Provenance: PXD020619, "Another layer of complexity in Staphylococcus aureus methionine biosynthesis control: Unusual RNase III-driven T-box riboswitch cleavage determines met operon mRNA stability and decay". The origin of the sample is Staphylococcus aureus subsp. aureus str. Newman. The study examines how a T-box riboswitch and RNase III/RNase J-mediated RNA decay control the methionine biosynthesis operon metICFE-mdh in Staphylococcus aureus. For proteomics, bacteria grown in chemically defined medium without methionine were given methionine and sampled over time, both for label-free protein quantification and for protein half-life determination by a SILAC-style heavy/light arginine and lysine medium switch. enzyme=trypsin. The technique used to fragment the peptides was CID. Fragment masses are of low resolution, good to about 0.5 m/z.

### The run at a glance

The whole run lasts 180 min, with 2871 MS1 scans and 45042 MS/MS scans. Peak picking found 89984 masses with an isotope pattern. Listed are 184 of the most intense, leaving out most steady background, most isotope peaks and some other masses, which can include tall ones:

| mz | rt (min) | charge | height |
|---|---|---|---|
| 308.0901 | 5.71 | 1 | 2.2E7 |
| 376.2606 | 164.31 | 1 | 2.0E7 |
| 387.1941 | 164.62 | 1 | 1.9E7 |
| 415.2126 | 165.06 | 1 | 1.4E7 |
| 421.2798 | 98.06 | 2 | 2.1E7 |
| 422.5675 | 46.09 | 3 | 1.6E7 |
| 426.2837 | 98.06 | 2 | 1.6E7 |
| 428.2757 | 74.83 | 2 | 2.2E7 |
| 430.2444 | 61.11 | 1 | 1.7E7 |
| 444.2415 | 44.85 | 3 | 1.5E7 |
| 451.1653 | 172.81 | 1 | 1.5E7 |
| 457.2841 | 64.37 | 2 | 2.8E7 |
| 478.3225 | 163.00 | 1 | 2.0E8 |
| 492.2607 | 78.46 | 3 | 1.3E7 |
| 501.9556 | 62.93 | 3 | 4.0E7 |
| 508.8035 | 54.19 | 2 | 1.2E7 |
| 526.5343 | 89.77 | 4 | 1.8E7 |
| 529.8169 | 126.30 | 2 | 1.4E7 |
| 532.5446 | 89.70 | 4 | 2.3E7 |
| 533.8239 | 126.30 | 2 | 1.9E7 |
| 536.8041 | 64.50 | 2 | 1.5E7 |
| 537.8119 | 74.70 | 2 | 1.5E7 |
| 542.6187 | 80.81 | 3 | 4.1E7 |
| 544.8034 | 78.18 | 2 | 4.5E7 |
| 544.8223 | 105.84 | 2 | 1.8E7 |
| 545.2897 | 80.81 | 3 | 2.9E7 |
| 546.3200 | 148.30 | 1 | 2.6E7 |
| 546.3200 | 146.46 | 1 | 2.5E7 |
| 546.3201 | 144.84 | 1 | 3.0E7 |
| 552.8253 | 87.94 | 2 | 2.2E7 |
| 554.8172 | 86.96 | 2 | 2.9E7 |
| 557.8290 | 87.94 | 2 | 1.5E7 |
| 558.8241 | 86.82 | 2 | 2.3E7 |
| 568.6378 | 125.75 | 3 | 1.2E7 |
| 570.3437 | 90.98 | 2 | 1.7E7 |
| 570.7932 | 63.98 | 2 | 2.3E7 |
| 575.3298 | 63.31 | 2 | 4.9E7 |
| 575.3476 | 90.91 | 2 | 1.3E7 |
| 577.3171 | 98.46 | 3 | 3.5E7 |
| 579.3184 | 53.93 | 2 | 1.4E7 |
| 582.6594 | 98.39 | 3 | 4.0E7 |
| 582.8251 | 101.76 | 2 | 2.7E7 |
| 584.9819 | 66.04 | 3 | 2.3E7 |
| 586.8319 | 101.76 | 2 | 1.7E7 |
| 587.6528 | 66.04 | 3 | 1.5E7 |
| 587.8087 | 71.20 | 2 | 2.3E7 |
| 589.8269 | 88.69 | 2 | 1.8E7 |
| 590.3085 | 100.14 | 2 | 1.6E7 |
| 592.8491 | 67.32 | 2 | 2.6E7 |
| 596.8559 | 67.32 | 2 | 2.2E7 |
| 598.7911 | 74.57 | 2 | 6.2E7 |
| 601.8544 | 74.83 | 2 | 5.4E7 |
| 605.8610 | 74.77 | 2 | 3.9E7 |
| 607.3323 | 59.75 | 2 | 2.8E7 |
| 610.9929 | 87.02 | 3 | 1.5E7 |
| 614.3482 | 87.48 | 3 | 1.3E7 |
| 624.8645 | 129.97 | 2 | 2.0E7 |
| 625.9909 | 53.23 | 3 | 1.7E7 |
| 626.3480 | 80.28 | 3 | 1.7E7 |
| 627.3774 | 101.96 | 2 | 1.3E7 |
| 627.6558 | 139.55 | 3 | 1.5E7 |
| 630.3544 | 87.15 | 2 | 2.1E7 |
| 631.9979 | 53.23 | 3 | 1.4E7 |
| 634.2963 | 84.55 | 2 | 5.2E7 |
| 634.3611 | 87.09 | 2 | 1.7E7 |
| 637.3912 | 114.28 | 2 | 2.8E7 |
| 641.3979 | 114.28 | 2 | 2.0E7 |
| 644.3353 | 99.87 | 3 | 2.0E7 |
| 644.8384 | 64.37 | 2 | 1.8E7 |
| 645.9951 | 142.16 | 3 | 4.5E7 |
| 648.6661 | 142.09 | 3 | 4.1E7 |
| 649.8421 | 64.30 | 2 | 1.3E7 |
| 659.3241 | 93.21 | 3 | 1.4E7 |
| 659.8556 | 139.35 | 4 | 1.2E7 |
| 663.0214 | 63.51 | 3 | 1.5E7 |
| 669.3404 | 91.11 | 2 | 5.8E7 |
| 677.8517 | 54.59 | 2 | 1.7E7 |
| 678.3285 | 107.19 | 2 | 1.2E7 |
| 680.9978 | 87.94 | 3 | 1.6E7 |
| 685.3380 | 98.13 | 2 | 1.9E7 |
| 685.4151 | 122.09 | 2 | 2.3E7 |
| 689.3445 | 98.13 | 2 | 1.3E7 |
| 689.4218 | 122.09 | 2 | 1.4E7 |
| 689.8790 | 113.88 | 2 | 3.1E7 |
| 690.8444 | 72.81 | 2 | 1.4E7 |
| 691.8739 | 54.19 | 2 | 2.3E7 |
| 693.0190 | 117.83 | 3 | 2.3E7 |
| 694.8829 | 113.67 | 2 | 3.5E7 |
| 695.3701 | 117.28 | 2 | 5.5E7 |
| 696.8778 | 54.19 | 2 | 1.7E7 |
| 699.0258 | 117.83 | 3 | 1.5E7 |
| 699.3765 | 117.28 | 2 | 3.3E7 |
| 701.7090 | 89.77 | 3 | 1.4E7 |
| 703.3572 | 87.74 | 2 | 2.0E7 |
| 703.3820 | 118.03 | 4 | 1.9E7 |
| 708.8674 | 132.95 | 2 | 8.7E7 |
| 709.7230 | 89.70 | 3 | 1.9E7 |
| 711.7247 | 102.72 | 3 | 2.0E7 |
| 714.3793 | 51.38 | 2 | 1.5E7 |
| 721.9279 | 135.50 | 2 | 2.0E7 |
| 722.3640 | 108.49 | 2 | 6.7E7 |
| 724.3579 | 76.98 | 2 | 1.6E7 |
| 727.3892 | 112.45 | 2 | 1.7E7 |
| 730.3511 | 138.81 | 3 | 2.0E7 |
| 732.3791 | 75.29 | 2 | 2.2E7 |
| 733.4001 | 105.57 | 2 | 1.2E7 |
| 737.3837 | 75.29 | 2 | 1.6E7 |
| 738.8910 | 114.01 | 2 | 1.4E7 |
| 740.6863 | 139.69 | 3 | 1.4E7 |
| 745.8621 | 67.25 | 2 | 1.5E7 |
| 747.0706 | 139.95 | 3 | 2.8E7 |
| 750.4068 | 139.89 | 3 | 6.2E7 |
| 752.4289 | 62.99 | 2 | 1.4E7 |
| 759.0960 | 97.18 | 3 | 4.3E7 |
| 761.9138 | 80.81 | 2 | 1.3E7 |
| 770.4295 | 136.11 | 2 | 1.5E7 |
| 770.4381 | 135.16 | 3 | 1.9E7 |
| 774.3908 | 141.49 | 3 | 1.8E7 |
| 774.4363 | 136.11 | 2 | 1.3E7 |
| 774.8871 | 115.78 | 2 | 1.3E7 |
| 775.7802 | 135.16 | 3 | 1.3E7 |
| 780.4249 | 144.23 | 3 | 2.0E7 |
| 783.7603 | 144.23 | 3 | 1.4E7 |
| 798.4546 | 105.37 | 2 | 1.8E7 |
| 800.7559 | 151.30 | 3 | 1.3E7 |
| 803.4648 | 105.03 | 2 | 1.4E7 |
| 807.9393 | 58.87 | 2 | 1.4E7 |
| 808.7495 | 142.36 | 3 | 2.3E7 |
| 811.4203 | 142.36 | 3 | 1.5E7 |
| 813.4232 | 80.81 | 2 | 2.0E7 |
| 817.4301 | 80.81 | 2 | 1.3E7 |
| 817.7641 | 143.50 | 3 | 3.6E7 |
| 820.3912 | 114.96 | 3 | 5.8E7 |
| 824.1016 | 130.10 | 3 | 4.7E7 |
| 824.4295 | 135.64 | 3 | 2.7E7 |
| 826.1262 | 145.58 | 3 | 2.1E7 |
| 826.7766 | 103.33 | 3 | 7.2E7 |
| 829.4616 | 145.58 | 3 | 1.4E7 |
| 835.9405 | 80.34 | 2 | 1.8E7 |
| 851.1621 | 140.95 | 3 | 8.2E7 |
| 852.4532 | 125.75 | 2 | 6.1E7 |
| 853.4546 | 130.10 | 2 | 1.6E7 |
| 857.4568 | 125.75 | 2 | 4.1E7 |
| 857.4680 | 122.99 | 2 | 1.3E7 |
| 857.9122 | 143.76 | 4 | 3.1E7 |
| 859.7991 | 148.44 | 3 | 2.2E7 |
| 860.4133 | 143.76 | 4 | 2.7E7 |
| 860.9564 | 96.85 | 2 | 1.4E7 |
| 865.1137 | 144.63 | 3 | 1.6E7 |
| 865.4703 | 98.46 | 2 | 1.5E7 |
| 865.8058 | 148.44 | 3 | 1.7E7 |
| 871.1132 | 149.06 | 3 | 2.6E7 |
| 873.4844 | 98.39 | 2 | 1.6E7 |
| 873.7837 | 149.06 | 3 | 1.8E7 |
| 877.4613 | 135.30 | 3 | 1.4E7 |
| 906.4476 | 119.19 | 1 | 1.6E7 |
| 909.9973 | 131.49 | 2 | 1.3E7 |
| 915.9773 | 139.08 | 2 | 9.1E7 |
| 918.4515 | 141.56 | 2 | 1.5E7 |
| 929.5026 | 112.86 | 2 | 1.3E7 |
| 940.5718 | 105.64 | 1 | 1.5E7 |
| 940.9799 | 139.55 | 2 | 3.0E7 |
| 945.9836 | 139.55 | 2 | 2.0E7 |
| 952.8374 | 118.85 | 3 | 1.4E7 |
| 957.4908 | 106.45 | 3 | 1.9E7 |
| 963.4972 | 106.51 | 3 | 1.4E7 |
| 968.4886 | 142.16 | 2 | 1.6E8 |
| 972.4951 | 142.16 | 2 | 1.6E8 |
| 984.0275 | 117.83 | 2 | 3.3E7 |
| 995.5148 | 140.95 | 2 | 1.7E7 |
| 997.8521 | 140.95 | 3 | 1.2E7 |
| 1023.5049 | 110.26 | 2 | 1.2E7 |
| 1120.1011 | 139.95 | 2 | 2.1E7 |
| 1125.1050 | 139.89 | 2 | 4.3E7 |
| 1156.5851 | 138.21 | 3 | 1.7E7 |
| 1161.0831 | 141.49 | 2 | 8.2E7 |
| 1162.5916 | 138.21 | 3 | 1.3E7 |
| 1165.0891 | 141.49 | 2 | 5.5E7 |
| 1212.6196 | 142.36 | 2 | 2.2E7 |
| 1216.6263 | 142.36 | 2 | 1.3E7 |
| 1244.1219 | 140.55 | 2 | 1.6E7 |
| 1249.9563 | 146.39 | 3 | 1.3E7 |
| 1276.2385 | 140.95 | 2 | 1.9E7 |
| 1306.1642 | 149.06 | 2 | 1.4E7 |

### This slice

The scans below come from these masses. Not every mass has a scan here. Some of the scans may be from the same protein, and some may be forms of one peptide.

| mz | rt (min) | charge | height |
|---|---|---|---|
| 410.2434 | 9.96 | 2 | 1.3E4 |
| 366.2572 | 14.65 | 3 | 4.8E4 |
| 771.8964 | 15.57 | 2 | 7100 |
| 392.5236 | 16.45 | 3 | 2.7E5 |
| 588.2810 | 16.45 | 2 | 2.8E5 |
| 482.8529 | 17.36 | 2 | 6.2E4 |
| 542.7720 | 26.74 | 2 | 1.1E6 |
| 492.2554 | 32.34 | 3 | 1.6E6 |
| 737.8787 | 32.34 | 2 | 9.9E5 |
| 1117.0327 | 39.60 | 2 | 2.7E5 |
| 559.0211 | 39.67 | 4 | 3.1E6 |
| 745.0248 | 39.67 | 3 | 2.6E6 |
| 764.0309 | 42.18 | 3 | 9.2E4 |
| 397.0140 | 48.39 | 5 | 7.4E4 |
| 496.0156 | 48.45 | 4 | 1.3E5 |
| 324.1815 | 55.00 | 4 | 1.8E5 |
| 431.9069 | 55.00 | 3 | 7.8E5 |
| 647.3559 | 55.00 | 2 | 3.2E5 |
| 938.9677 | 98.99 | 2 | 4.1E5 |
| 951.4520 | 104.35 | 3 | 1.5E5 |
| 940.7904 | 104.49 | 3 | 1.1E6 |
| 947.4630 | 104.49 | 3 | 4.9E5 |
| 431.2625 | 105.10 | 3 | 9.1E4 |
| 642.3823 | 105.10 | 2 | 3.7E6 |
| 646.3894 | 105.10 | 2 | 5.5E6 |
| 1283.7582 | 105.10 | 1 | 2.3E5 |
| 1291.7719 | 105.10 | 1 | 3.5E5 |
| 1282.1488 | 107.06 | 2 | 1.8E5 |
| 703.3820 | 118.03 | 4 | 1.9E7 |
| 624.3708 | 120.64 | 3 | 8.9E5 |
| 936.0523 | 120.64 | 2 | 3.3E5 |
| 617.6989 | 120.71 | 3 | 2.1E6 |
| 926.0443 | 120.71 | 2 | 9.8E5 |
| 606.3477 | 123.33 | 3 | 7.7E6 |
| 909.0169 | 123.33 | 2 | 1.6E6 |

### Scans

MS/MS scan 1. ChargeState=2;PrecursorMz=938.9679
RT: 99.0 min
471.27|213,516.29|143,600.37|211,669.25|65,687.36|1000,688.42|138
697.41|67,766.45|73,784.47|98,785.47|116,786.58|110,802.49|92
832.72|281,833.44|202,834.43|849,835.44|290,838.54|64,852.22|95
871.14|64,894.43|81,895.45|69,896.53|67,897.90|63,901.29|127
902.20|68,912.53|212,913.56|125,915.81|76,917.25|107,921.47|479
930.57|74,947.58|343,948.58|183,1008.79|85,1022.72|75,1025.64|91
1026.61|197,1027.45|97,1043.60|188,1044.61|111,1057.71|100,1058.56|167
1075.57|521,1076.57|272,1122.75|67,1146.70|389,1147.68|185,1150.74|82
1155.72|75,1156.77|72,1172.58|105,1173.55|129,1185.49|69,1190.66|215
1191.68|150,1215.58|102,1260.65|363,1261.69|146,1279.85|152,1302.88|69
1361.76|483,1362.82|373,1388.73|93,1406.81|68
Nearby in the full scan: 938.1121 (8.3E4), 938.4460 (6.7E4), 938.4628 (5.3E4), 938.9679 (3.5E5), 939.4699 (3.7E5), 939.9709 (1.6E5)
Annotation: 471.27 [y4+] | 600.37 [y5+] | 687.36 [y6+] | 834.43 [y7+] | 947.58 [y8+] | 1075.57 [y9+] | 1146.70 [y10+] | 1260.65 [y11+] | 1361.76 [y12+] | 852.22 [y15++] | 516.29 [b5+] | 802.49 [b8+] | 1043.60 [b10+] | 1190.66 [b11+] | 1406.81 [b13+] | 1058.56 [y9-NH3+] | 784.47 [b8-H2O+] | 785.47 [b8-NH3+] | 912.53 [b9-H2O+] | 1025.64 [b10-H2O+] | 1026.61 [b10-NH3+] | 1172.58 [b11-H2O+] | 1173.55 [b11-NH3+] | 1388.73 [b13-H2O+] | 688.42 [y6+ 13C] | 835.44 [y7+ 13C] | 913.56 [b9-H2O+ 13C] | 948.58 [y8+ 13C] | 1027.45 [b10-NH3+ 13C] | 1044.61 [b10+ 13C] | 1076.57 [y9+ 13C] | 1147.68 [y10+ 13C] | 1191.68 [b11+ 13C] | 1261.69 [y11+ 13C] | 1362.82 [y12+ 13C]
Candidate: SSIDITNAQLFSETQGR(+10.01)
Probability: 99%

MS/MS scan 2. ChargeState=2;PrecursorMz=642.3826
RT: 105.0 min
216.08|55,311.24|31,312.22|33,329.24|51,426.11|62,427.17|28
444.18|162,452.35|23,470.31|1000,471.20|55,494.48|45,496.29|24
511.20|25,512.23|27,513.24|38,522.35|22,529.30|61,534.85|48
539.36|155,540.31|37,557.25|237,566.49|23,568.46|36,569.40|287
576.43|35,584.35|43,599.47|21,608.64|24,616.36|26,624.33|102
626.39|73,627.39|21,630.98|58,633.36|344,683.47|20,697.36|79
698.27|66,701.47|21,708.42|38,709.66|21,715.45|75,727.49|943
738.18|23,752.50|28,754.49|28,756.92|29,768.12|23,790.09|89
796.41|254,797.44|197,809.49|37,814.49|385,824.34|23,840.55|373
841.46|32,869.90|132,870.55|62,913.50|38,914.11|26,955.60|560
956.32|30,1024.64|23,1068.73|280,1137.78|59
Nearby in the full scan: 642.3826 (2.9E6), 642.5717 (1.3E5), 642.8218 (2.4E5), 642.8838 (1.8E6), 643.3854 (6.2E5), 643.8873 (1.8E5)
Annotation: 470.31 [y4+] | 569.40 [y5+] | 727.49 [y7+] | 840.55 [y8+] | 955.60 [y9+] | 1068.73 [y10+] | 534.85 [y10++] | 216.08 [b2+] | 329.24 [b3+] | 444.18 [b4+] | 557.25 [b5+] | 715.45 [b7+] | 814.49 [b8+] | 1024.64 [b10+] | 1137.78 [b11+] | 452.35 [y4-H2O+] | 311.24 [b3-H2O+] | 312.22 [b3-NH3+] | 539.36 [b5-H2O+] | 626.39 [b6-H2O+] | 697.36 [b7-H2O+] | 796.41 [b8-H2O+] | 529.30 [a5+] | 616.36 [a6+] | 633.36 [precursor-H2O++] | 471.20 [y4+ 13C] | 841.46 [y8+ 13C]
Candidate: NTLDISAVPILK
Probability: 99%

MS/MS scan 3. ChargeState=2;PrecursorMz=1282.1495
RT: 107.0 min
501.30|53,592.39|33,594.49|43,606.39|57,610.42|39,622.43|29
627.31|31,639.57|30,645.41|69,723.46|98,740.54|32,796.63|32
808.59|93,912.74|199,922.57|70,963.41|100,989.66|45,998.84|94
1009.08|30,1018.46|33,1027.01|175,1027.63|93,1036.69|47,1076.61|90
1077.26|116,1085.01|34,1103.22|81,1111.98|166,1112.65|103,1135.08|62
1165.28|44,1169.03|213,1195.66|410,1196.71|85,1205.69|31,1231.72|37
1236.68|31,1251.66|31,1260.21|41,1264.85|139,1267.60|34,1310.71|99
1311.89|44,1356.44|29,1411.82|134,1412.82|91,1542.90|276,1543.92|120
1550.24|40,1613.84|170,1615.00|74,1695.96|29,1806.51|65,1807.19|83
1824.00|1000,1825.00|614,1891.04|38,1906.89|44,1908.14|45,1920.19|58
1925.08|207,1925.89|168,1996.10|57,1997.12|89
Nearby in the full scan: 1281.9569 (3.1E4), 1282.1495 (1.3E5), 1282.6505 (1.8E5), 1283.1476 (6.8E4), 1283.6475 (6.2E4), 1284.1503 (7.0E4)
Annotation: 501.30 [y4+] | 645.41 [y6+] | 808.59 [y7+] | 922.57 [y8+] | 1195.66 [y10+] | 1310.71 [y11+] | 1411.82 [y12+] | 1542.90 [y13+] | 1613.84 [y14+] | 1824.00 [y16+] | 912.74 [y16++] | 1925.08 [y17+] | 963.41 [y17++] | 1996.10 [y18+] | 998.84 [y18++] | 1027.01 [y19++] | 1076.61 [y20++] | 1169.03 [y22++] | 639.57 [b7+] | 740.54 [b8+] | 989.66 [y18-H2O++] | 1103.22 [y21-H2O++] | 622.43 [b7-NH3+] | 723.46 [b8-NH3+] | 1891.04 [a18+] | 1196.71 [y10+ 13C] | 1311.89 [y11+ 13C] | 1412.82 [y12+ 13C] | 1543.92 [y13+ 13C] | 1615.00 [y14+ 13C] | 1825.00 [y16+ 13C] | 1925.89 [y17+ 13C]
Candidate: NLIAVGATPLAMTDC(+57.02)LNYGSPEKK
Probability: 99%

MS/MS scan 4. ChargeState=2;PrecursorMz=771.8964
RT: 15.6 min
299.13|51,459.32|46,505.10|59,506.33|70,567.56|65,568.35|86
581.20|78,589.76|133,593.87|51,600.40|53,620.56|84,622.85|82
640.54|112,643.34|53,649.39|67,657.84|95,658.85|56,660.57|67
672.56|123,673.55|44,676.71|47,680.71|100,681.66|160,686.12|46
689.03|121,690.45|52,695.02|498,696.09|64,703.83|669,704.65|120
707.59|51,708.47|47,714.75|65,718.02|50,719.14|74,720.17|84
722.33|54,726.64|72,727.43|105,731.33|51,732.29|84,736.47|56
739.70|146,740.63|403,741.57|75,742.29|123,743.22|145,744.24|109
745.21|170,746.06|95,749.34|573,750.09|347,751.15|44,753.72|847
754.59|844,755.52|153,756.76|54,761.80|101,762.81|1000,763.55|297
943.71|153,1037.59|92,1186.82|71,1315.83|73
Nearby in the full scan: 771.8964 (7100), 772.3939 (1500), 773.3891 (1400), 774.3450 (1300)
Annotation: 299.13 [y3+] | 506.33 [y5+] | 750.09 [y7+] | 943.71 [y9+] | 593.87 [y11++] | 1315.83 [y12+] | 600.40 [b5+] | 1037.59 [b9+] | 622.85 [b11++] | 695.02 [b13++] | 732.29 [y7-H2O+] | 762.81 [precursor-H2O++] | 751.15 [y7+ 13C]
Candidate: NLENEGK(+8.01)EDK(+8.01)ASGK(+8.01)
Probability: 99%

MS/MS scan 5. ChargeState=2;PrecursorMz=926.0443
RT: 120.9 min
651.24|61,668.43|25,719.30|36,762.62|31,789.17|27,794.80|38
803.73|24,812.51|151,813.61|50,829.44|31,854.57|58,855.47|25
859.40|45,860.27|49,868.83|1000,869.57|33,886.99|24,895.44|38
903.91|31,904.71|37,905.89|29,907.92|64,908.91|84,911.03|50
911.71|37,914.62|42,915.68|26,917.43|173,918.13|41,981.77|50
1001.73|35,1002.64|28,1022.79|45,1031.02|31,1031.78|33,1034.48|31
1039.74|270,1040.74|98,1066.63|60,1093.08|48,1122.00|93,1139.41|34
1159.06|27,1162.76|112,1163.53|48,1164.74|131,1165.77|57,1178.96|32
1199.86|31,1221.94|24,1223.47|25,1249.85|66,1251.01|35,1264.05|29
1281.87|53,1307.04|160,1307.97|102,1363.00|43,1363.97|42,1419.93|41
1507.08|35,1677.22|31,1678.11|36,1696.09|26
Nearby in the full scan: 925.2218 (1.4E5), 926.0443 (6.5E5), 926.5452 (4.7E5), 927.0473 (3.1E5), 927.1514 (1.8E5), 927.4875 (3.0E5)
Annotation: 829.44 [y7+] | 1039.74 [y9+] | 868.83 [y16++] | 812.51 [b8+] | 1363.00 [b13+] | 1677.22 [b16+] | 1307.04 [y12-NH3+] | 1419.93 [y13-NH3+] | 917.43 [precursor-H2O++] | 813.61 [b8+ 13C] | 1040.74 [y9+ 13C] | 1307.97 [y12-NH3+ 13C] | 1363.97 [b13+ 13C] | 1678.11 [b16+ 13C]
Candidate: DIVSIGARPINLLNSLR
Probability: 99%

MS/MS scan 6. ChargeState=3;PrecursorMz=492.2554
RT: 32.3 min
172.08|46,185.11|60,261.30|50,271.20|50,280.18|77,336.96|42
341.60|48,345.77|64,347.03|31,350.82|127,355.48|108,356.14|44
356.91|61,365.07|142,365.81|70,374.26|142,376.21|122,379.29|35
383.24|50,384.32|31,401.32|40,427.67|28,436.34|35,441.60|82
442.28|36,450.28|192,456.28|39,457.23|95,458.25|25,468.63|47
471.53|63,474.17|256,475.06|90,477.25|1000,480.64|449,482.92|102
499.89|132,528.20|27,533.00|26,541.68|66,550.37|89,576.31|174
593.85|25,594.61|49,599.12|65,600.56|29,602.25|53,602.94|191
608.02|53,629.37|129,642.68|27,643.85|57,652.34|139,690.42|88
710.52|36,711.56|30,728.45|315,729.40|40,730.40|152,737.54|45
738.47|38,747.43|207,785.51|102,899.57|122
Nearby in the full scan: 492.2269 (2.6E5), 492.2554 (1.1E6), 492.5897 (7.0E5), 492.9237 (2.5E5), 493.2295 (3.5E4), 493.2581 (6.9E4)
Annotation: 261.30 [y2+] | 376.21 [y3+] | 477.25 [y4+] | 576.31 [y5+] | 690.42 [y6+] | 345.77 [y6++] | 747.43 [y7+] | 374.26 [y7++] | 474.17 [y9++] | 602.94 [y11++] | 652.34 [y12++] | 172.08 [b2+] | 271.20 [b3+] | 629.37 [b6+] | 728.45 [b7+] | 785.51 [b8+] | 899.57 [b9+] | 450.28 [b9++] | 499.89 [b10++] | 550.37 [b11++] | 608.02 [b12++] | 730.40 [y7-NH3+]
Candidate: GNVKETVGNVTDNK
Probability: 99%

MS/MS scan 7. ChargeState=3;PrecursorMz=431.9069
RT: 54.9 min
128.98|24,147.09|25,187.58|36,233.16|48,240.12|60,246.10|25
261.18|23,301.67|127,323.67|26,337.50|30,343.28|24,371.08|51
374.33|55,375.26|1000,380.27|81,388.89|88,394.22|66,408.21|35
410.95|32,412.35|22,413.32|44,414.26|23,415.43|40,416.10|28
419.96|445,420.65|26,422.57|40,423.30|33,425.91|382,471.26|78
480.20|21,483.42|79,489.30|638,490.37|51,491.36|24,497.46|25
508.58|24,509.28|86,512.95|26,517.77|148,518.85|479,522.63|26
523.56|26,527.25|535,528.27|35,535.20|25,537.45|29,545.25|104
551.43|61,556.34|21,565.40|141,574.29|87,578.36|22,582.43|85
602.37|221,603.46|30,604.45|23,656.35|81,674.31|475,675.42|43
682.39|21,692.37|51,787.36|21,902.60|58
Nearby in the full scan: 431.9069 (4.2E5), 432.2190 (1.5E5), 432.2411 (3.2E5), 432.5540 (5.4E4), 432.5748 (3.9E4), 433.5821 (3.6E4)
Annotation: 147.09 [y1+] | 246.10 [y2+] | 374.33 [y3+] | 489.30 [y4+] | 602.37 [y5+] | 301.67 [y5++] | 375.26 [y6++] | 483.42 [y8++] | 518.85 [y9++] | 388.89 [y10+++] | 545.25 [b5+] | 692.37 [b6+] | 471.26 [y4-H2O+] | 240.12 [b2-H2O+] | 527.25 [b5-H2O+] | 674.31 [b6-H2O+] | 565.40 [b10-H2O++] | 425.91 [precursor-H2O+++] | 490.37 [y4+ 13C] | 603.46 [y5+ 13C] | 675.42 [b6-H2O+ 13C]
Candidate: EKATDFIDKVK
Probability: 99%

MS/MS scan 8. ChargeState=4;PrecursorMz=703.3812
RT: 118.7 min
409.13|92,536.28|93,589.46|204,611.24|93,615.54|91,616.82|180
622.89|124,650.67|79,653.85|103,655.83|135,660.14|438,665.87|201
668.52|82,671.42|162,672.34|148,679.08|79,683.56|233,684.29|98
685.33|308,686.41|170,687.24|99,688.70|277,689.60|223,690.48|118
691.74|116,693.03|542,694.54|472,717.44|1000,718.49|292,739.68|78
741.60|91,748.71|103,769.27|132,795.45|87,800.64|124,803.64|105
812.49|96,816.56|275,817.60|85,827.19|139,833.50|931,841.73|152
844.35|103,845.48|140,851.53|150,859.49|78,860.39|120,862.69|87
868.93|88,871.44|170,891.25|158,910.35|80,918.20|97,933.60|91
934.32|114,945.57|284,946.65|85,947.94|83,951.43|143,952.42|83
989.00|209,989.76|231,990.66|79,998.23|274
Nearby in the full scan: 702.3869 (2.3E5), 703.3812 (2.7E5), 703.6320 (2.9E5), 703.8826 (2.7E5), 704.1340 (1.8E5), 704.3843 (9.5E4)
Annotation: 795.45 [b7+] | 685.33 [b12++]
Candidate: KVININLDMDGRIPINVWTGDSIAR
Probability: 45%
Could also be: something else [55%]

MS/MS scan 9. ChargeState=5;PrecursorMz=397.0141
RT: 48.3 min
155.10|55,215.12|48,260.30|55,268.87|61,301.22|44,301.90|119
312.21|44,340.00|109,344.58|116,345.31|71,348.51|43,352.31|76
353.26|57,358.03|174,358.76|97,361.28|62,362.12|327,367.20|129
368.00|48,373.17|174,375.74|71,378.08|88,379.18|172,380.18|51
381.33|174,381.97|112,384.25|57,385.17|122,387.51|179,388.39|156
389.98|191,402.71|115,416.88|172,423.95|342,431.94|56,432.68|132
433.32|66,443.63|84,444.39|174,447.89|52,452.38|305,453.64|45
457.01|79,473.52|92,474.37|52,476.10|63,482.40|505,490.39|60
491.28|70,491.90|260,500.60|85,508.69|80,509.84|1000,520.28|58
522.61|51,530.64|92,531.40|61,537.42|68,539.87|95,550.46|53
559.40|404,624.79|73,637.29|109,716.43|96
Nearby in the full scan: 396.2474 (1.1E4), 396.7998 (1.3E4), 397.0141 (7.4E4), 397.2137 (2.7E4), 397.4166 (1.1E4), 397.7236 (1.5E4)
Annotation: 155.10 [y1+] | 378.08 [y3+] | 402.71 [y7++] | 452.38 [y8++] | 509.84 [y9++] | 559.40 [y10++] | 624.79 [y11++] | 537.42 [b5+] | 432.68 [b8++] | 539.87 [b10++] | 361.28 [y3-NH3+] | 716.43 [b7-NH3+] | 423.95 [b4+ or b8-H2O++] | 482.40 [b9++ or y13+++]
Candidate: QGTHLPVMVDVTHSTGR(+10.01)K(+8.01)
Probability: 99%

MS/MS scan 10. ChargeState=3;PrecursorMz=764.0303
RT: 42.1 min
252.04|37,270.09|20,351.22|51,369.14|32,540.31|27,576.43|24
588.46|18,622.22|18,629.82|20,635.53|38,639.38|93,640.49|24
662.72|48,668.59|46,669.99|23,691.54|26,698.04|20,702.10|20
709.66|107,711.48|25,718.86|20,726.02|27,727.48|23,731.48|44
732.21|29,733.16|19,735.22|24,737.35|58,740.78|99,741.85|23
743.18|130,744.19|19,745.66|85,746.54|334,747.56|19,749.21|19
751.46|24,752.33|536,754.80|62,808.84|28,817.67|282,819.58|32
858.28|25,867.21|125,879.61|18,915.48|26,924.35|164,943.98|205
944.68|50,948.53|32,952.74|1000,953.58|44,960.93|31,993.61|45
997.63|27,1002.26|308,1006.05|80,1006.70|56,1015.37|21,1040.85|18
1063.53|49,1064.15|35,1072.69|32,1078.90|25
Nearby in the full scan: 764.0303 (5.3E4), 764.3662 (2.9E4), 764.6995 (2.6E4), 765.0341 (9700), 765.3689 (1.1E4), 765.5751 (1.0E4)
Annotation: 576.43 [y5+] | 948.53 [y8+] | 709.66 [y12++] | 817.67 [y14++] | 867.21 [y15++] | 924.35 [y16++] | 952.74 [y17++] | 1002.26 [y18++] | 1072.69 [b19++] | 369.14 [b3-H2O+] | 540.31 [b5-H2O+] | 639.38 [b6-H2O+] | 1006.05 [b18-H2O++] | 640.49 [b6-H2O+ 13C]
Candidate: (+57.02)-ETVGNVTDNKNLENEGKEDK
Probability: 70%
Could also be: something else [30%]

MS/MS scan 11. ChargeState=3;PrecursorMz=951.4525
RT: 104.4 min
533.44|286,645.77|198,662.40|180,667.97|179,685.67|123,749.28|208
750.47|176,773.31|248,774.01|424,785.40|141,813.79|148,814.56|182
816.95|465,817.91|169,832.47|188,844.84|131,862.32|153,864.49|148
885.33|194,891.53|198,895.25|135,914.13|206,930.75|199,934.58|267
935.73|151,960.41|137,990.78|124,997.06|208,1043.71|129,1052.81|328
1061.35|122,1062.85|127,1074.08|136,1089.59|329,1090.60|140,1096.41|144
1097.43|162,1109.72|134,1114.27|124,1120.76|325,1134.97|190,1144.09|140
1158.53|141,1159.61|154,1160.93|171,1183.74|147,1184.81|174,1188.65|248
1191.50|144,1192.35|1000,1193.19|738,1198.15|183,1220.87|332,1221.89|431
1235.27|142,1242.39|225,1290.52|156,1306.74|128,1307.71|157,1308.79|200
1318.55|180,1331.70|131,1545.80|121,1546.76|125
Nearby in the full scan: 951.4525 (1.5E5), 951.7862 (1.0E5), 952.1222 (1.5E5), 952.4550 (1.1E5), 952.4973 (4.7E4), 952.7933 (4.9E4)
Annotation: 533.44 [y4+] | 662.40 [y5+] | 749.28 [y6+] | 1545.80 [y12+] | 816.95 [y13++] | 1192.35 [y20++] | 1220.87 [b11+] | 1307.71 [b12+] | 1052.81 [b18++] | 1096.41 [b19++] | 1160.93 [b20++] | 1089.59 [b10-H2O+] | 1043.71 [b18-H2O++] | 1090.60 [b10-H2O+ 13C] | 1546.76 [y12+ 13C]
Candidate: LEQVPTREPGISPYEM(+15.99)M(+15.99)LSETQER
Probability: 90%

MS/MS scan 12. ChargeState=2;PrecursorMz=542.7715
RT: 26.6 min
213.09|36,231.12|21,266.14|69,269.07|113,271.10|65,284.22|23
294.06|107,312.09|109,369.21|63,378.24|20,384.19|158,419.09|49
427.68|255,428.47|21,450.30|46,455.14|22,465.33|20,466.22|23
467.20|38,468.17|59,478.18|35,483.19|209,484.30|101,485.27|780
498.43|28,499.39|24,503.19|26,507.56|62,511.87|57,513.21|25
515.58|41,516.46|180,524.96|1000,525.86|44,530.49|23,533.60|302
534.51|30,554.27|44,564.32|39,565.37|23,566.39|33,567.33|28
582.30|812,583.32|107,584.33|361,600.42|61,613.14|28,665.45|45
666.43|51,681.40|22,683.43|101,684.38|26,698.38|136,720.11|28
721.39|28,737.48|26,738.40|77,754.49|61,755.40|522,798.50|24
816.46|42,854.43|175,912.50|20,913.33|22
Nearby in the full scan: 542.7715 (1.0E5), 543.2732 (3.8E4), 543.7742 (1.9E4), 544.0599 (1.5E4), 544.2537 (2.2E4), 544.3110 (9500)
Annotation: 269.07 [y2+] | 384.19 [y3+] | 485.27 [y4+] | 584.33 [y5+] | 698.38 [y6+] | 755.40 [y7+] | 854.43 [y8+] | 427.68 [y8++] | 231.12 [b2+] | 600.42 [b6+] | 816.46 [b8+] | 467.20 [y4-H2O+] | 566.39 [y5-H2O+] | 681.40 [y6-NH3+] | 738.40 [y7-NH3+] | 213.09 [b2-H2O+] | 312.09 [b3-H2O+] | 369.21 [b4-H2O+] | 483.19 [b5-H2O+] | 582.30 [b6-H2O+] | 683.43 [b7-H2O+] | 912.50 [b9-H2O+] | 913.33 [b9-NH3+] | 533.60 [precursor-H2O++]
Candidate: ETVGNVTDNK(+8.01)
Probability: 99%

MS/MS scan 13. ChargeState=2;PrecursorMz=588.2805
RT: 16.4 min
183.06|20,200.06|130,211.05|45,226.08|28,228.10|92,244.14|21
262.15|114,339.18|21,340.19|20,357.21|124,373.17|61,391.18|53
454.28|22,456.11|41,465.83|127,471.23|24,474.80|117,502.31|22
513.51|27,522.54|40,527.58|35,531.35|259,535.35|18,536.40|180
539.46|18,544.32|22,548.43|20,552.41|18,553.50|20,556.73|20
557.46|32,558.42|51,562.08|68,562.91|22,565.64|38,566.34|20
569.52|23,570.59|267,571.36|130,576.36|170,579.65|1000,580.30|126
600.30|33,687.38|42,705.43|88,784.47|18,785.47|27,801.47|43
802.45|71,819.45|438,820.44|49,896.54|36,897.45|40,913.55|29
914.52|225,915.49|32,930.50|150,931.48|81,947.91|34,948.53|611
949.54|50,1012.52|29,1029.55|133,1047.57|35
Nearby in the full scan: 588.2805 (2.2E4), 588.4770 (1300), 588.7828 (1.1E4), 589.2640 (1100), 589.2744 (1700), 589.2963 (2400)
Compared with scan 4, this peptide measures about 367.23 Da lighter. The peaks in common include scan 4's b5+. Moved by the same mass: scan 4's y9+ to 576.36 (y5+ here), y12+ to 948.53 (y8+ here).
Annotation: 262.15 [y2+] | 391.18 [y3+] | 576.36 [y5+] | 705.43 [y6+] | 819.45 [y7+] | 948.53 [y8+] | 474.80 [y8++] | 531.35 [y9++] | 228.10 [b2+] | 357.21 [b3+] | 471.23 [b4+] | 600.30 [b5+] | 785.47 [b7+] | 914.52 [b8+] | 1029.55 [b9+] | 244.14 [y2-H2O+] | 373.17 [y3-H2O+] | 502.31 [y4-NH3+] | 558.42 [y5-H2O+] | 687.38 [y6-H2O+] | 801.47 [y7-H2O+] | 802.45 [y7-NH3+] | 930.50 [y8-H2O+] | 465.83 [y8-H2O++] | 339.18 [b3-H2O+] | 454.28 [b4-NH3+] | 896.54 [b8-H2O+] | 897.45 [b8-NH3+] | 1012.52 [b9-NH3+] | 200.06 [a2+] | 579.65 [precursor-H2O++] | 820.44 [y7+ 13C] | 915.49 [b8+ 13C] | 949.54 [y8+ 13C]
Candidate: NLENEGKEDK
Probability: 99%

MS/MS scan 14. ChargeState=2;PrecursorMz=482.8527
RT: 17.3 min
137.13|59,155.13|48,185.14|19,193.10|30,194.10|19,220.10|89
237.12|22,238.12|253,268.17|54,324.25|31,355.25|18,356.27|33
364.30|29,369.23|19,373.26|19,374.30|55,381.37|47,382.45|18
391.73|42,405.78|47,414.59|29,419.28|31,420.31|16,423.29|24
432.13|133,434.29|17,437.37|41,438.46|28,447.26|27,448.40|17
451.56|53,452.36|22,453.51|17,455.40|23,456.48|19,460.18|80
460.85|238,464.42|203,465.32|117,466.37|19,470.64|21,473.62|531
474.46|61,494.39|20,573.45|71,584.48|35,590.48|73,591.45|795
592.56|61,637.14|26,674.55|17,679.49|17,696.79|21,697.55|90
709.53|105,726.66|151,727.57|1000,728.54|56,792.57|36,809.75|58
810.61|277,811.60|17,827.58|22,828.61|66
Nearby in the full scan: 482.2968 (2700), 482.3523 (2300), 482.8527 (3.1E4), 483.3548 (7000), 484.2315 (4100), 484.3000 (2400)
Annotation: 155.13 [y1+] | 268.17 [y2+] | 381.37 [y3+] | 591.45 [y5+] | 727.57 [y6+] | 238.12 [b2+] | 374.30 [b3+] | 584.48 [b5+] | 697.55 [b6+] | 810.61 [b7+] | 137.13 [y1-H2O+] | 573.45 [y5-H2O+] | 709.53 [y6-H2O+] | 220.10 [b2-H2O+] | 356.27 [b3-H2O+] | 792.57 [b7-H2O+] | 473.62 [precursor-H2O++] | 592.56 [y5+ 13C] | 728.54 [y6+ 13C] | 811.60 [b7+ 13C]
Candidate: TK(+8.01)K(+8.01)PILLK(+8.01)
Probability: 99%

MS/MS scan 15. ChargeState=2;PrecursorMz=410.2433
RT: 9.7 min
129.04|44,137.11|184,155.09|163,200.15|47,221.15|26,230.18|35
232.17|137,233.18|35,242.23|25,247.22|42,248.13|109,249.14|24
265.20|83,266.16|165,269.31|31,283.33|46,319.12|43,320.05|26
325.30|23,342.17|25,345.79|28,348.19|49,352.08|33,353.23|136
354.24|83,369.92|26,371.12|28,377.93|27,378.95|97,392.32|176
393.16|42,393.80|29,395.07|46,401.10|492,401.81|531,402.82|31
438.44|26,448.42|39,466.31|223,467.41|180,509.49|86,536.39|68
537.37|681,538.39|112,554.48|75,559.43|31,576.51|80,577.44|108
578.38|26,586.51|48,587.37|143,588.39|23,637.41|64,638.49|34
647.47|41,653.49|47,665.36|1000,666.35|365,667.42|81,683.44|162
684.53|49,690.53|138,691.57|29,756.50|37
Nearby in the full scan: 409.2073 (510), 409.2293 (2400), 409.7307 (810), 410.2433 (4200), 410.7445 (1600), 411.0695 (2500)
Annotation: 155.09 [y1+] | 283.33 [y2+] | 354.24 [y3+] | 653.49 [y6+] | 353.23 [b3+] | 466.31 [b4+] | 537.37 [b5+] | 665.36 [b6+] | 137.11 [y1-H2O+] | 265.20 [y2-H2O+] | 266.16 [y2-NH3+] | 647.47 [b6-H2O+] | 325.30 [a3+] | 637.41 [a6+] | 401.10 [precursor-H2O++] | 538.39 [b5+ 13C] | 666.35 [b6+ 13C]
Candidate: R(+10.01)GELAQK(+8.01)
Probability: 99%

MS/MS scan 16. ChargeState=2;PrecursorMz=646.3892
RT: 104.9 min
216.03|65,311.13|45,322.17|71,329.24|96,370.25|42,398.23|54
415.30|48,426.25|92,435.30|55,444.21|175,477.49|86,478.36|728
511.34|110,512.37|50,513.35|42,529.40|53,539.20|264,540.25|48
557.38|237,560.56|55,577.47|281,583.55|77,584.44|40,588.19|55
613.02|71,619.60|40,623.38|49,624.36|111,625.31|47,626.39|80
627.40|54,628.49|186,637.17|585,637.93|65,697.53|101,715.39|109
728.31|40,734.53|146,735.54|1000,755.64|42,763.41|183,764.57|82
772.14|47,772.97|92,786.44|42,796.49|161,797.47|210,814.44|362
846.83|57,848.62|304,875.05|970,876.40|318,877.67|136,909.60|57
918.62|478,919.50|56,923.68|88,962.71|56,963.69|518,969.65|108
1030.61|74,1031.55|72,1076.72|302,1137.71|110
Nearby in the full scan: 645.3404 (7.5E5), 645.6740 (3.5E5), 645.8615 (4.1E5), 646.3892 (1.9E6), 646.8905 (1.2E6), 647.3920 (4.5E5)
Compared with scan 2, the neutral mass is about 8.01 Da heavier. The peaks in common include that scan's b2+, b3+, b4+, b5+, b7+, b8+ and b11+. Moved by the same mass: scan 2's y4+ to 478.36, y5+ to 577.47, y7+ to 735.54, y8+ to 848.62, y9+ to 963.69.
Annotation: 478.36 [y4+] | 577.47 [y5+] | 735.54 [y7+] | 848.62 [y8+] | 963.69 [y9+] | 1076.72 [y10+] | 216.03 [b2+] | 329.24 [b3+] | 444.21 [b4+] | 557.38 [b5+] | 715.39 [b7+] | 814.44 [b8+] | 1137.71 [b11+] | 311.13 [b3-H2O+] | 426.25 [b4-H2O+] | 626.39 [b6-H2O+] | 796.49 [b8-H2O+] | 797.47 [b8-NH3+] | 529.40 [a5+] | 786.44 [a8+] | 539.20 [y10++ or b5-H2O+] | 637.17 [precursor-H2O++]
Candidate: NTLDISAVPILK(+8.01)
Probability: 99%

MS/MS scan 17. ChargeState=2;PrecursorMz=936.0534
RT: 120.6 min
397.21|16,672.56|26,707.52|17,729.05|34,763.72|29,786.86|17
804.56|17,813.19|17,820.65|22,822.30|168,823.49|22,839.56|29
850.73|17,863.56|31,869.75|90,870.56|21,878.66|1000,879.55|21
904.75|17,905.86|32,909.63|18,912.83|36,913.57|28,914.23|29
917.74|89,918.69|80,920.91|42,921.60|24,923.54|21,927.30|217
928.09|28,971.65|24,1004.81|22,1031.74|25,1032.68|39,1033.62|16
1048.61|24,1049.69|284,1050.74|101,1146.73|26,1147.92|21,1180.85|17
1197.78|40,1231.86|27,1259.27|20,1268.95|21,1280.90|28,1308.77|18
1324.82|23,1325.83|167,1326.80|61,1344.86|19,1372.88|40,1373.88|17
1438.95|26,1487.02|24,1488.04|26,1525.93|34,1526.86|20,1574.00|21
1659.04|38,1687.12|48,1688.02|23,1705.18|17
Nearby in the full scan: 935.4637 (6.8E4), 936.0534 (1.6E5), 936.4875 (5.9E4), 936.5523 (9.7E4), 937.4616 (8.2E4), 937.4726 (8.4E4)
Annotation: 839.56 [y7+] | 1049.69 [y9+] | 672.56 [y12++] | 729.05 [y13++] | 822.30 [y15++] | 878.66 [y16++] | 1146.73 [b11+] | 1372.88 [b13+] | 1487.02 [b14+] | 1574.00 [b15+] | 1687.12 [b16+] | 707.52 [y6-H2O+] | 1031.74 [y9-H2O+] | 1197.78 [y10-H2O+] | 1268.95 [y11-H2O+] | 1325.83 [y12-H2O+] | 1438.95 [y13-H2O+] | 1525.93 [y14-H2O+] | 869.75 [y16-H2O++] | 397.21 [b4-H2O+] | 804.56 [b8-H2O+] | 1231.86 [a12+] | 1659.04 [a16+] | 927.30 [precursor-H2O++] | 1050.74 [y9+ 13C] | 1147.92 [b11+ 13C] | 1373.88 [b13+ 13C] | 1488.04 [b14+ 13C] | 1688.02 [b16+ 13C]
Candidate: DIVSIGAR(+10.01)PINLLNSLR(+10.01)
Probability: 99%

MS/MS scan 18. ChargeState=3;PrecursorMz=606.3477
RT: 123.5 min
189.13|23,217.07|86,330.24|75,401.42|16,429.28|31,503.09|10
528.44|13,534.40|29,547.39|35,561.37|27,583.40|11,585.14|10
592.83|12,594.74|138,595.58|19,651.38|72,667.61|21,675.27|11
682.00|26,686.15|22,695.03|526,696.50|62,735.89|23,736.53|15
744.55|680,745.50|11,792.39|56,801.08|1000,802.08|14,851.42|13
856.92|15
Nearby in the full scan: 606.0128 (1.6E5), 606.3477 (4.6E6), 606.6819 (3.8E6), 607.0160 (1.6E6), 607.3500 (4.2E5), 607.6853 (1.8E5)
Annotation: 696.50 [y6+] | 594.74 [y10++] | 651.38 [y11++] | 695.03 [y12++] | 744.55 [y13++] | 801.08 [y14++] | 534.40 [y14+++] | 217.07 [b2+] | 330.24 [b3+] | 429.28 [b4+] | 561.37 [b10++] | 686.15 [y12-H2O++] | 189.13 [a2+]
Candidate: SEIVSLNHQILDLLSK(+8.01)
Probability: 99%

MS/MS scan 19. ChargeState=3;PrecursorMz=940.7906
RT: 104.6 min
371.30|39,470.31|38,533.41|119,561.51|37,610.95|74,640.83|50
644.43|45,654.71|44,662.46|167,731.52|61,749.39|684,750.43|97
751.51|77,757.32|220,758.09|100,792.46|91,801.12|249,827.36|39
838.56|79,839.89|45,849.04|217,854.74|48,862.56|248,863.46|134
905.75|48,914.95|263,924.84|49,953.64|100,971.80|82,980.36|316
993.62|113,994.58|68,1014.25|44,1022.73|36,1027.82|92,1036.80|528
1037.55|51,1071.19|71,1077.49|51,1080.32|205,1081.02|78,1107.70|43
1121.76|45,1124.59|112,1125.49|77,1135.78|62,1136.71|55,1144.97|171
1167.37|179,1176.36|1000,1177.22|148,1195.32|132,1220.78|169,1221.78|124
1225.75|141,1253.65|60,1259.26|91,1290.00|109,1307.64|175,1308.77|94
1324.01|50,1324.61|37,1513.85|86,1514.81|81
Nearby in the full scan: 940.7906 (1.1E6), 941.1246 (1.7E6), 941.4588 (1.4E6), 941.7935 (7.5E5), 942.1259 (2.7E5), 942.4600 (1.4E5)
Against scan 11, this peptide measures about 31.99 Da lighter. Shared peaks include scan 11's b11+, y4+, y5+ and y6+. Shifted by that mass, divided by the ion's charge: scan 11's b18++ to 1036.80, b19++ to 1080.32, b20++ to 1144.97, y12+ to 1513.85, y13++ to 801.12.
Annotation: 533.41 [y4+] | 662.46 [y5+] | 749.39 [y6+] | 862.56 [y7+] | 993.62 [y8+] | 1124.59 [y9+] | 1253.65 [y10+] | 1513.85 [y12+] | 757.32 [y12++] | 801.12 [y13++] | 1176.36 [y20++] | 1225.75 [y21++] | 1290.00 [y22++] | 371.30 [b3+] | 470.31 [b4+] | 953.64 [b8+] | 1107.70 [b10+] | 1220.78 [b11+] | 610.95 [b11++] | 654.71 [b12++] | 914.95 [b16++] | 980.36 [b17++] | 1036.80 [b18++] | 1080.32 [b19++] | 1144.97 [b20++] | 1195.32 [b21++] | 1259.26 [b22++] | 1324.01 [b23++] | 644.43 [y5-H2O+] | 731.52 [y6-H2O+] | 1167.37 [y20-H2O++] | 905.75 [b16-H2O++] | 1027.82 [b18-H2O++] | 1071.19 [b19-H2O++] | 1135.78 [b20-H2O++] | 1022.73 [a9+] | 750.43 [y6+ 13C] | 863.46 [y7+ 13C] | 994.58 [y8+ 13C] | 1125.49 [y9+ 13C] | 1221.78 [b11+ 13C] | 1514.81 [y12+ 13C]
Candidate: LEQVPTREPGISPYEMMLSETQER
Probability: 99%

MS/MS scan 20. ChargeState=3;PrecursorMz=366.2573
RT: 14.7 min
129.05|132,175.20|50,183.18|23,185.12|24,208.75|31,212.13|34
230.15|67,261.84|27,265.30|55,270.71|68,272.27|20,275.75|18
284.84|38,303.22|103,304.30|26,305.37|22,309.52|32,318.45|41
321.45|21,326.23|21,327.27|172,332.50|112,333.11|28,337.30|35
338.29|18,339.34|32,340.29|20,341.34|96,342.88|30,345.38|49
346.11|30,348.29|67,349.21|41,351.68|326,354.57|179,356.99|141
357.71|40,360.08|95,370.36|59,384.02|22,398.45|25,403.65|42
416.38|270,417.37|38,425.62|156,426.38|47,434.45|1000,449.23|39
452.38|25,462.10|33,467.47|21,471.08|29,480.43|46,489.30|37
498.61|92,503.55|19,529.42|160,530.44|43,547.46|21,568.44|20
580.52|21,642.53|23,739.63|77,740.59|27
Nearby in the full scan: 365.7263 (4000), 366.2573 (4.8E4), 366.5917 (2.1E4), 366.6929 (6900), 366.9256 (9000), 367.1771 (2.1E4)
Annotation: 175.20 [y1+] | 303.22 [y2+] | 416.38 [y3+] | 529.42 [y4+] | 642.53 [y5+] | 739.63 [y6+] | 370.36 [y6++] | 434.45 [y7++] | 498.61 [y8++] | 230.15 [b2+] | 568.44 [b5+] | 332.50 [b6-H2O++] | 341.34 [b6++ or b3-NH3+] | 417.37 [y3+ 13C] | 530.44 [y4+ 13C] | 740.59 [y6+ 13C]
Candidate: TKKPILLKR
Probability: 99%

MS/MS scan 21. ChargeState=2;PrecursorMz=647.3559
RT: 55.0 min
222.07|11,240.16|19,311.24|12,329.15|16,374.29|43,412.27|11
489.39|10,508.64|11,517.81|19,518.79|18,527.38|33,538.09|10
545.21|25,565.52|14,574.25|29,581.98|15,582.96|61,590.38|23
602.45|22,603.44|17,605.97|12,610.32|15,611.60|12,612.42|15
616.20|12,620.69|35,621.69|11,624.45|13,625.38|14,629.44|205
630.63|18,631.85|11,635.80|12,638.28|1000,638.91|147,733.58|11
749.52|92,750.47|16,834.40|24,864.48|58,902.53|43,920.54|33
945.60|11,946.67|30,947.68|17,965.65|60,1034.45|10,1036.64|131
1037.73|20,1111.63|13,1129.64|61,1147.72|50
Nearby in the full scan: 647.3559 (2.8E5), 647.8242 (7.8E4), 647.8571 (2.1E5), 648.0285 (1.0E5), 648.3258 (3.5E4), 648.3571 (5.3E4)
Same neutral mass as scan 7, in a different charge state and at about the same time. Recurring here: scan 7's b5+, y3+ and y5+.
Annotation: 374.29 [y3+] | 602.45 [y5+] | 749.52 [y6+] | 864.48 [y7+] | 965.65 [y8+] | 1036.64 [y9+] | 582.96 [y10++] | 545.21 [b5+] | 920.54 [b8+] | 527.38 [b5-H2O+] | 902.53 [b8-H2O+] | 1129.64 [b10-H2O+] | 638.28 [precursor-H2O++] | 750.47 [y6+ 13C] | 1037.73 [y9+ 13C]
Candidate: EKATDFIDKVK
Probability: 99%

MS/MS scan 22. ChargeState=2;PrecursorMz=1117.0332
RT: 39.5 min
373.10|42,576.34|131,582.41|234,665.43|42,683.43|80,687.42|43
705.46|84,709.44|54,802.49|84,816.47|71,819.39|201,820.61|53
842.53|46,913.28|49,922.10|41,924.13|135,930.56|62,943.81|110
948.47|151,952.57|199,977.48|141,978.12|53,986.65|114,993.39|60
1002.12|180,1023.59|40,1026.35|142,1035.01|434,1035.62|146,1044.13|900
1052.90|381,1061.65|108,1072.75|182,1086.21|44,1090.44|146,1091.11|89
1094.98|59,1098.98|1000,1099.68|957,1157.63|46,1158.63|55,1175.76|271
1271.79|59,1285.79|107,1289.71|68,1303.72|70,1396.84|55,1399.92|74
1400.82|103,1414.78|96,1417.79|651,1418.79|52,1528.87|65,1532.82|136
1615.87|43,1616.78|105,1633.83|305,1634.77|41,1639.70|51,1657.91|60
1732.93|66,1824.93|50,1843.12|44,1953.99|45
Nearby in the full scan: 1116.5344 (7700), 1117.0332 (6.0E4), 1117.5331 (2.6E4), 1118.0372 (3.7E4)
Against scan 13, this peptide measures about 1057.51 Da heavier. The peaks in common include scan 13's y5+, y6+, y7+ and y8+. Shifted by that mass: scan 13's b2+ to 1285.79 (b12+ here), b3+ to 1414.78 (b13+ here), b4+ to 1528.87 (b14+ here), b5+ to 1657.91 (b15+ here), b7+ to 1843.12 (b17+ here).
Annotation: 576.34 [y5+] | 705.46 [y6+] | 819.39 [y7+] | 948.47 [y8+] | 1061.65 [y9+] | 1175.76 [y10+] | 1303.72 [y11+] | 1417.79 [y12+] | 709.44 [y12++] | 1532.82 [y13+] | 1633.83 [y14+] | 1732.93 [y15+] | 924.13 [y16++] | 952.57 [y17++] | 1002.12 [y18++] | 1052.90 [y19++] | 816.47 [b8+] | 1285.79 [b12+] | 1414.78 [b13+] | 1528.87 [b14+] | 1657.91 [b15+] | 1843.12 [b17+] | 922.10 [b17++] | 986.65 [b18++] | 1044.13 [b19++] | 687.42 [y6-H2O+] | 802.49 [y7-NH3+] | 1157.63 [y10-H2O+] | 1158.63 [y10-NH3+] | 1400.82 [y12-NH3+] | 1615.87 [y14-H2O+] | 1616.78 [y14-NH3+] | 943.81 [y17-H2O++] | 582.41 [b6-H2O+] | 683.43 [b7-H2O+] | 1396.84 [b13-H2O+] | 1639.70 [b15-H2O+] | 1824.93 [b17-H2O+] | 1953.99 [b18-H2O+] | 1418.79 [y12+ 13C] | 1634.77 [y14+ 13C]
Candidate: ETVGNVTDNKNLENEGKEDK
Probability: 99%

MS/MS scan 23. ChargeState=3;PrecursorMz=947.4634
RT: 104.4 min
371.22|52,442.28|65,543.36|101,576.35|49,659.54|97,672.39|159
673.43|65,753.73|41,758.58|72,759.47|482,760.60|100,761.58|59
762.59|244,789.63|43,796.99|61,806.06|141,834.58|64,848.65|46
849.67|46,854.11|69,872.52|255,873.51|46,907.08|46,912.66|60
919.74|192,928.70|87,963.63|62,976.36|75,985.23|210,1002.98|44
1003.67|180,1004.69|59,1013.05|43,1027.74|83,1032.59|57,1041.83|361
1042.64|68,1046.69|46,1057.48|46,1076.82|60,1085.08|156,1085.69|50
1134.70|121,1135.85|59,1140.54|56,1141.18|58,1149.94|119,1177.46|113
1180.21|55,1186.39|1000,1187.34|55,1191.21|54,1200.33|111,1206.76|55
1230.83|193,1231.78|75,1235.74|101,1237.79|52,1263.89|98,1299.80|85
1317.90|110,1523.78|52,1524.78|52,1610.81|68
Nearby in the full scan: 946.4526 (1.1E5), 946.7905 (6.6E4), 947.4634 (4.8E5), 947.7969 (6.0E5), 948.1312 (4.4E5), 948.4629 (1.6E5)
Annotation: 442.28 [y3+] | 543.36 [y4+] | 672.39 [y5+] | 759.47 [y6+] | 872.52 [y7+] | 1003.67 [y8+] | 1134.70 [y9+] | 1523.78 [y12+] | 762.59 [y12++] | 1610.81 [y13+] | 806.06 [y13++] | 1186.39 [y20++] | 1235.74 [y21++] | 834.58 [b7+] | 963.63 [b8+] | 1230.83 [b11+] | 1317.90 [b12+] | 659.54 [b12++] | 789.63 [b14++] | 919.74 [b16++] | 985.23 [b17++] | 1041.83 [b18++] | 1085.08 [b19++] | 1149.94 [b20++] | 1200.33 [b21++] | 796.99 [y13-H2O++] | 1191.21 [b21-H2O++] | 1299.80 [y22++ or b12-H2O+] | 673.43 [y5+ 13C] | 760.60 [y6+ 13C] | 873.51 [y7+ 13C] | 1004.69 [y8+ 13C] | 1135.85 [y9+ 13C] | 1231.78 [b11+ 13C] | 1524.78 [y12+ 13C]
Candidate: LEQVPTR(+10.01)EPGISPYEMMLSETQER(+10.01)
Probability: 99%

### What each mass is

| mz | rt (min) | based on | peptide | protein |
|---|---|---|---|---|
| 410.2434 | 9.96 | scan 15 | R(+10.01)GELAQK(+8.01) | DAHP synthetase-chorismate mutase (A0A0H3K927) |
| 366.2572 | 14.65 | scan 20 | TKKPILLKR | DAHP synthetase-chorismate mutase (A0A0H3K927) |
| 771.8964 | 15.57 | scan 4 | NLENEGK(+8.01)EDK(+8.01)ASGK(+8.01) | SAV0840 |
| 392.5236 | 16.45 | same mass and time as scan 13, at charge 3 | NLENEGKEDK | SAV0840 |
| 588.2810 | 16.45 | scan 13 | NLENEGKEDK | SAV0840 |
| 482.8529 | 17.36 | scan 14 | TK(+8.01)K(+8.01)PILLK(+8.01) | DAHP synthetase-chorismate mutase (A0A0H3K927) |
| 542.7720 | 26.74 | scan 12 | ETVGNVTDNK(+8.01) | SAV0840 (or a close relative) |
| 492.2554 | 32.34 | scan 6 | GNVKETVGNVTDNK | SAV0840 (or a close relative) |
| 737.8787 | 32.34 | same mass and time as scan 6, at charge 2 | GNVKETVGNVTDNK | SAV0840 (or a close relative) |
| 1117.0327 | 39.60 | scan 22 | ETVGNVTDNKNLENEGKEDK | SAV0840 |
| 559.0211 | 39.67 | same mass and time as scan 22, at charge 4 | ETVGNVTDNKNLENEGKEDK | SAV0840 |
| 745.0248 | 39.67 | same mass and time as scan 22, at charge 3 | ETVGNVTDNKNLENEGKEDK | SAV0840 |
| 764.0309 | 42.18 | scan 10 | (+57.02)-ETVGNVTDNKNLENEGKEDK (uncertain) | SAV0840, if the peptide is right |
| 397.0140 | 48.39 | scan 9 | QGTHLPVMVDVTHSTGR(+10.01)K(+8.01) | DAHP synthetase-chorismate mutase (A0A0H3K927) |
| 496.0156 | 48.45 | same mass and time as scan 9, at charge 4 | QGTHLPVMVDVTHSTGR(+10.01)K(+8.01) | DAHP synthetase-chorismate mutase (A0A0H3K927) |
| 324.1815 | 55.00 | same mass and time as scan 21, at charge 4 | EKATDFIDKVK | SAV0840 |
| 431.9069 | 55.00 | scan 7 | EKATDFIDKVK | SAV0840 |
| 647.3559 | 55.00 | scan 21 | EKATDFIDKVK | SAV0840 |
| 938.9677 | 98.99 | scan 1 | SSIDITNAQLFSETQGR(+10.01) | purL |
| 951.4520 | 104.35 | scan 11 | LEQVPTREPGISPYEM(+15.99)M(+15.99)LSETQER | purL |
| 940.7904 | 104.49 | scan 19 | LEQVPTREPGISPYEMMLSETQER | purL |
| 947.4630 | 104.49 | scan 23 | LEQVPTR(+10.01)EPGISPYEMMLSETQER(+10.01) | purL |
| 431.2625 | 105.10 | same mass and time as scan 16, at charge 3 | NTLDISAVPILK(+8.01) | DAHP synthetase-chorismate mutase (A0A0H3K927) |
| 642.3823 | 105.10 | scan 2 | NTLDISAVPILK | DAHP synthetase-chorismate mutase (A0A0H3K927) |
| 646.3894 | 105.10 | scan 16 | NTLDISAVPILK(+8.01) | DAHP synthetase-chorismate mutase (A0A0H3K927) |
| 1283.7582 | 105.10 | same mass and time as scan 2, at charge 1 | NTLDISAVPILK | DAHP synthetase-chorismate mutase (A0A0H3K927) |
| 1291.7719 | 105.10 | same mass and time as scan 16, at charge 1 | NTLDISAVPILK(+8.01) | DAHP synthetase-chorismate mutase (A0A0H3K927) |
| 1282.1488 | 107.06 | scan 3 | NLIAVGATPLAMTDC(+57.02)LNYGSPEKK | purL |
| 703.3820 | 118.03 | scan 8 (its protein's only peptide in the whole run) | KVININLDMDGRIPINVWTGDSIAR (only a guess) | Lipoprotein (A0AB74Q4U3), if the peptide is right (rests on one peptide) |
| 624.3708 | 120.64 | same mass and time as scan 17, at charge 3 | DIVSIGAR(+10.01)PINLLNSLR(+10.01) | purL |
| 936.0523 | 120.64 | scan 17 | DIVSIGAR(+10.01)PINLLNSLR(+10.01) | purL |
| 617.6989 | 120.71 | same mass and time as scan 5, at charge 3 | DIVSIGARPINLLNSLR | purL |
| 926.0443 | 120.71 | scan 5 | DIVSIGARPINLLNSLR | purL |
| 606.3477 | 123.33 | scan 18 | SEIVSLNHQILDLLSK(+8.01) | DAHP synthetase-chorismate mutase (A0A0H3K927) |
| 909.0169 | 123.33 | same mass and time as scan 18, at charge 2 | SEIVSLNHQILDLLSK(+8.01) | DAHP synthetase-chorismate mutase (A0A0H3K927) |

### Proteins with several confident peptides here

- Scans 1, 3, 5, 11, 17, 19 and 23: 4 peptides of Phosphoribosylformylglycinamidine synthase subunit PurL (purL, A6QFS7). These scans cover residues 122-138, 298-321, 482-505 and 653-669 of its 729 residues.
- Scans 2, 9, 14, 15, 16, 18 and 20: 6 peptides of DAHP synthetase-chorismate mutase (NWMN_1630, A0A0H3K927). These scans cover residues 10-32, 224-232 and 272-301 of its 363 residues.
- Scans 4, 6, 7, 12, 13, 21 and 22: 6 peptides of UPF0337 protein SAV0840 (SAV0840, Q99VG5). These scans cover residues 12-39 and 49-59 of its 64 residues. 2 of the peptides could also come from a close relative. Scan 10 may belong here too.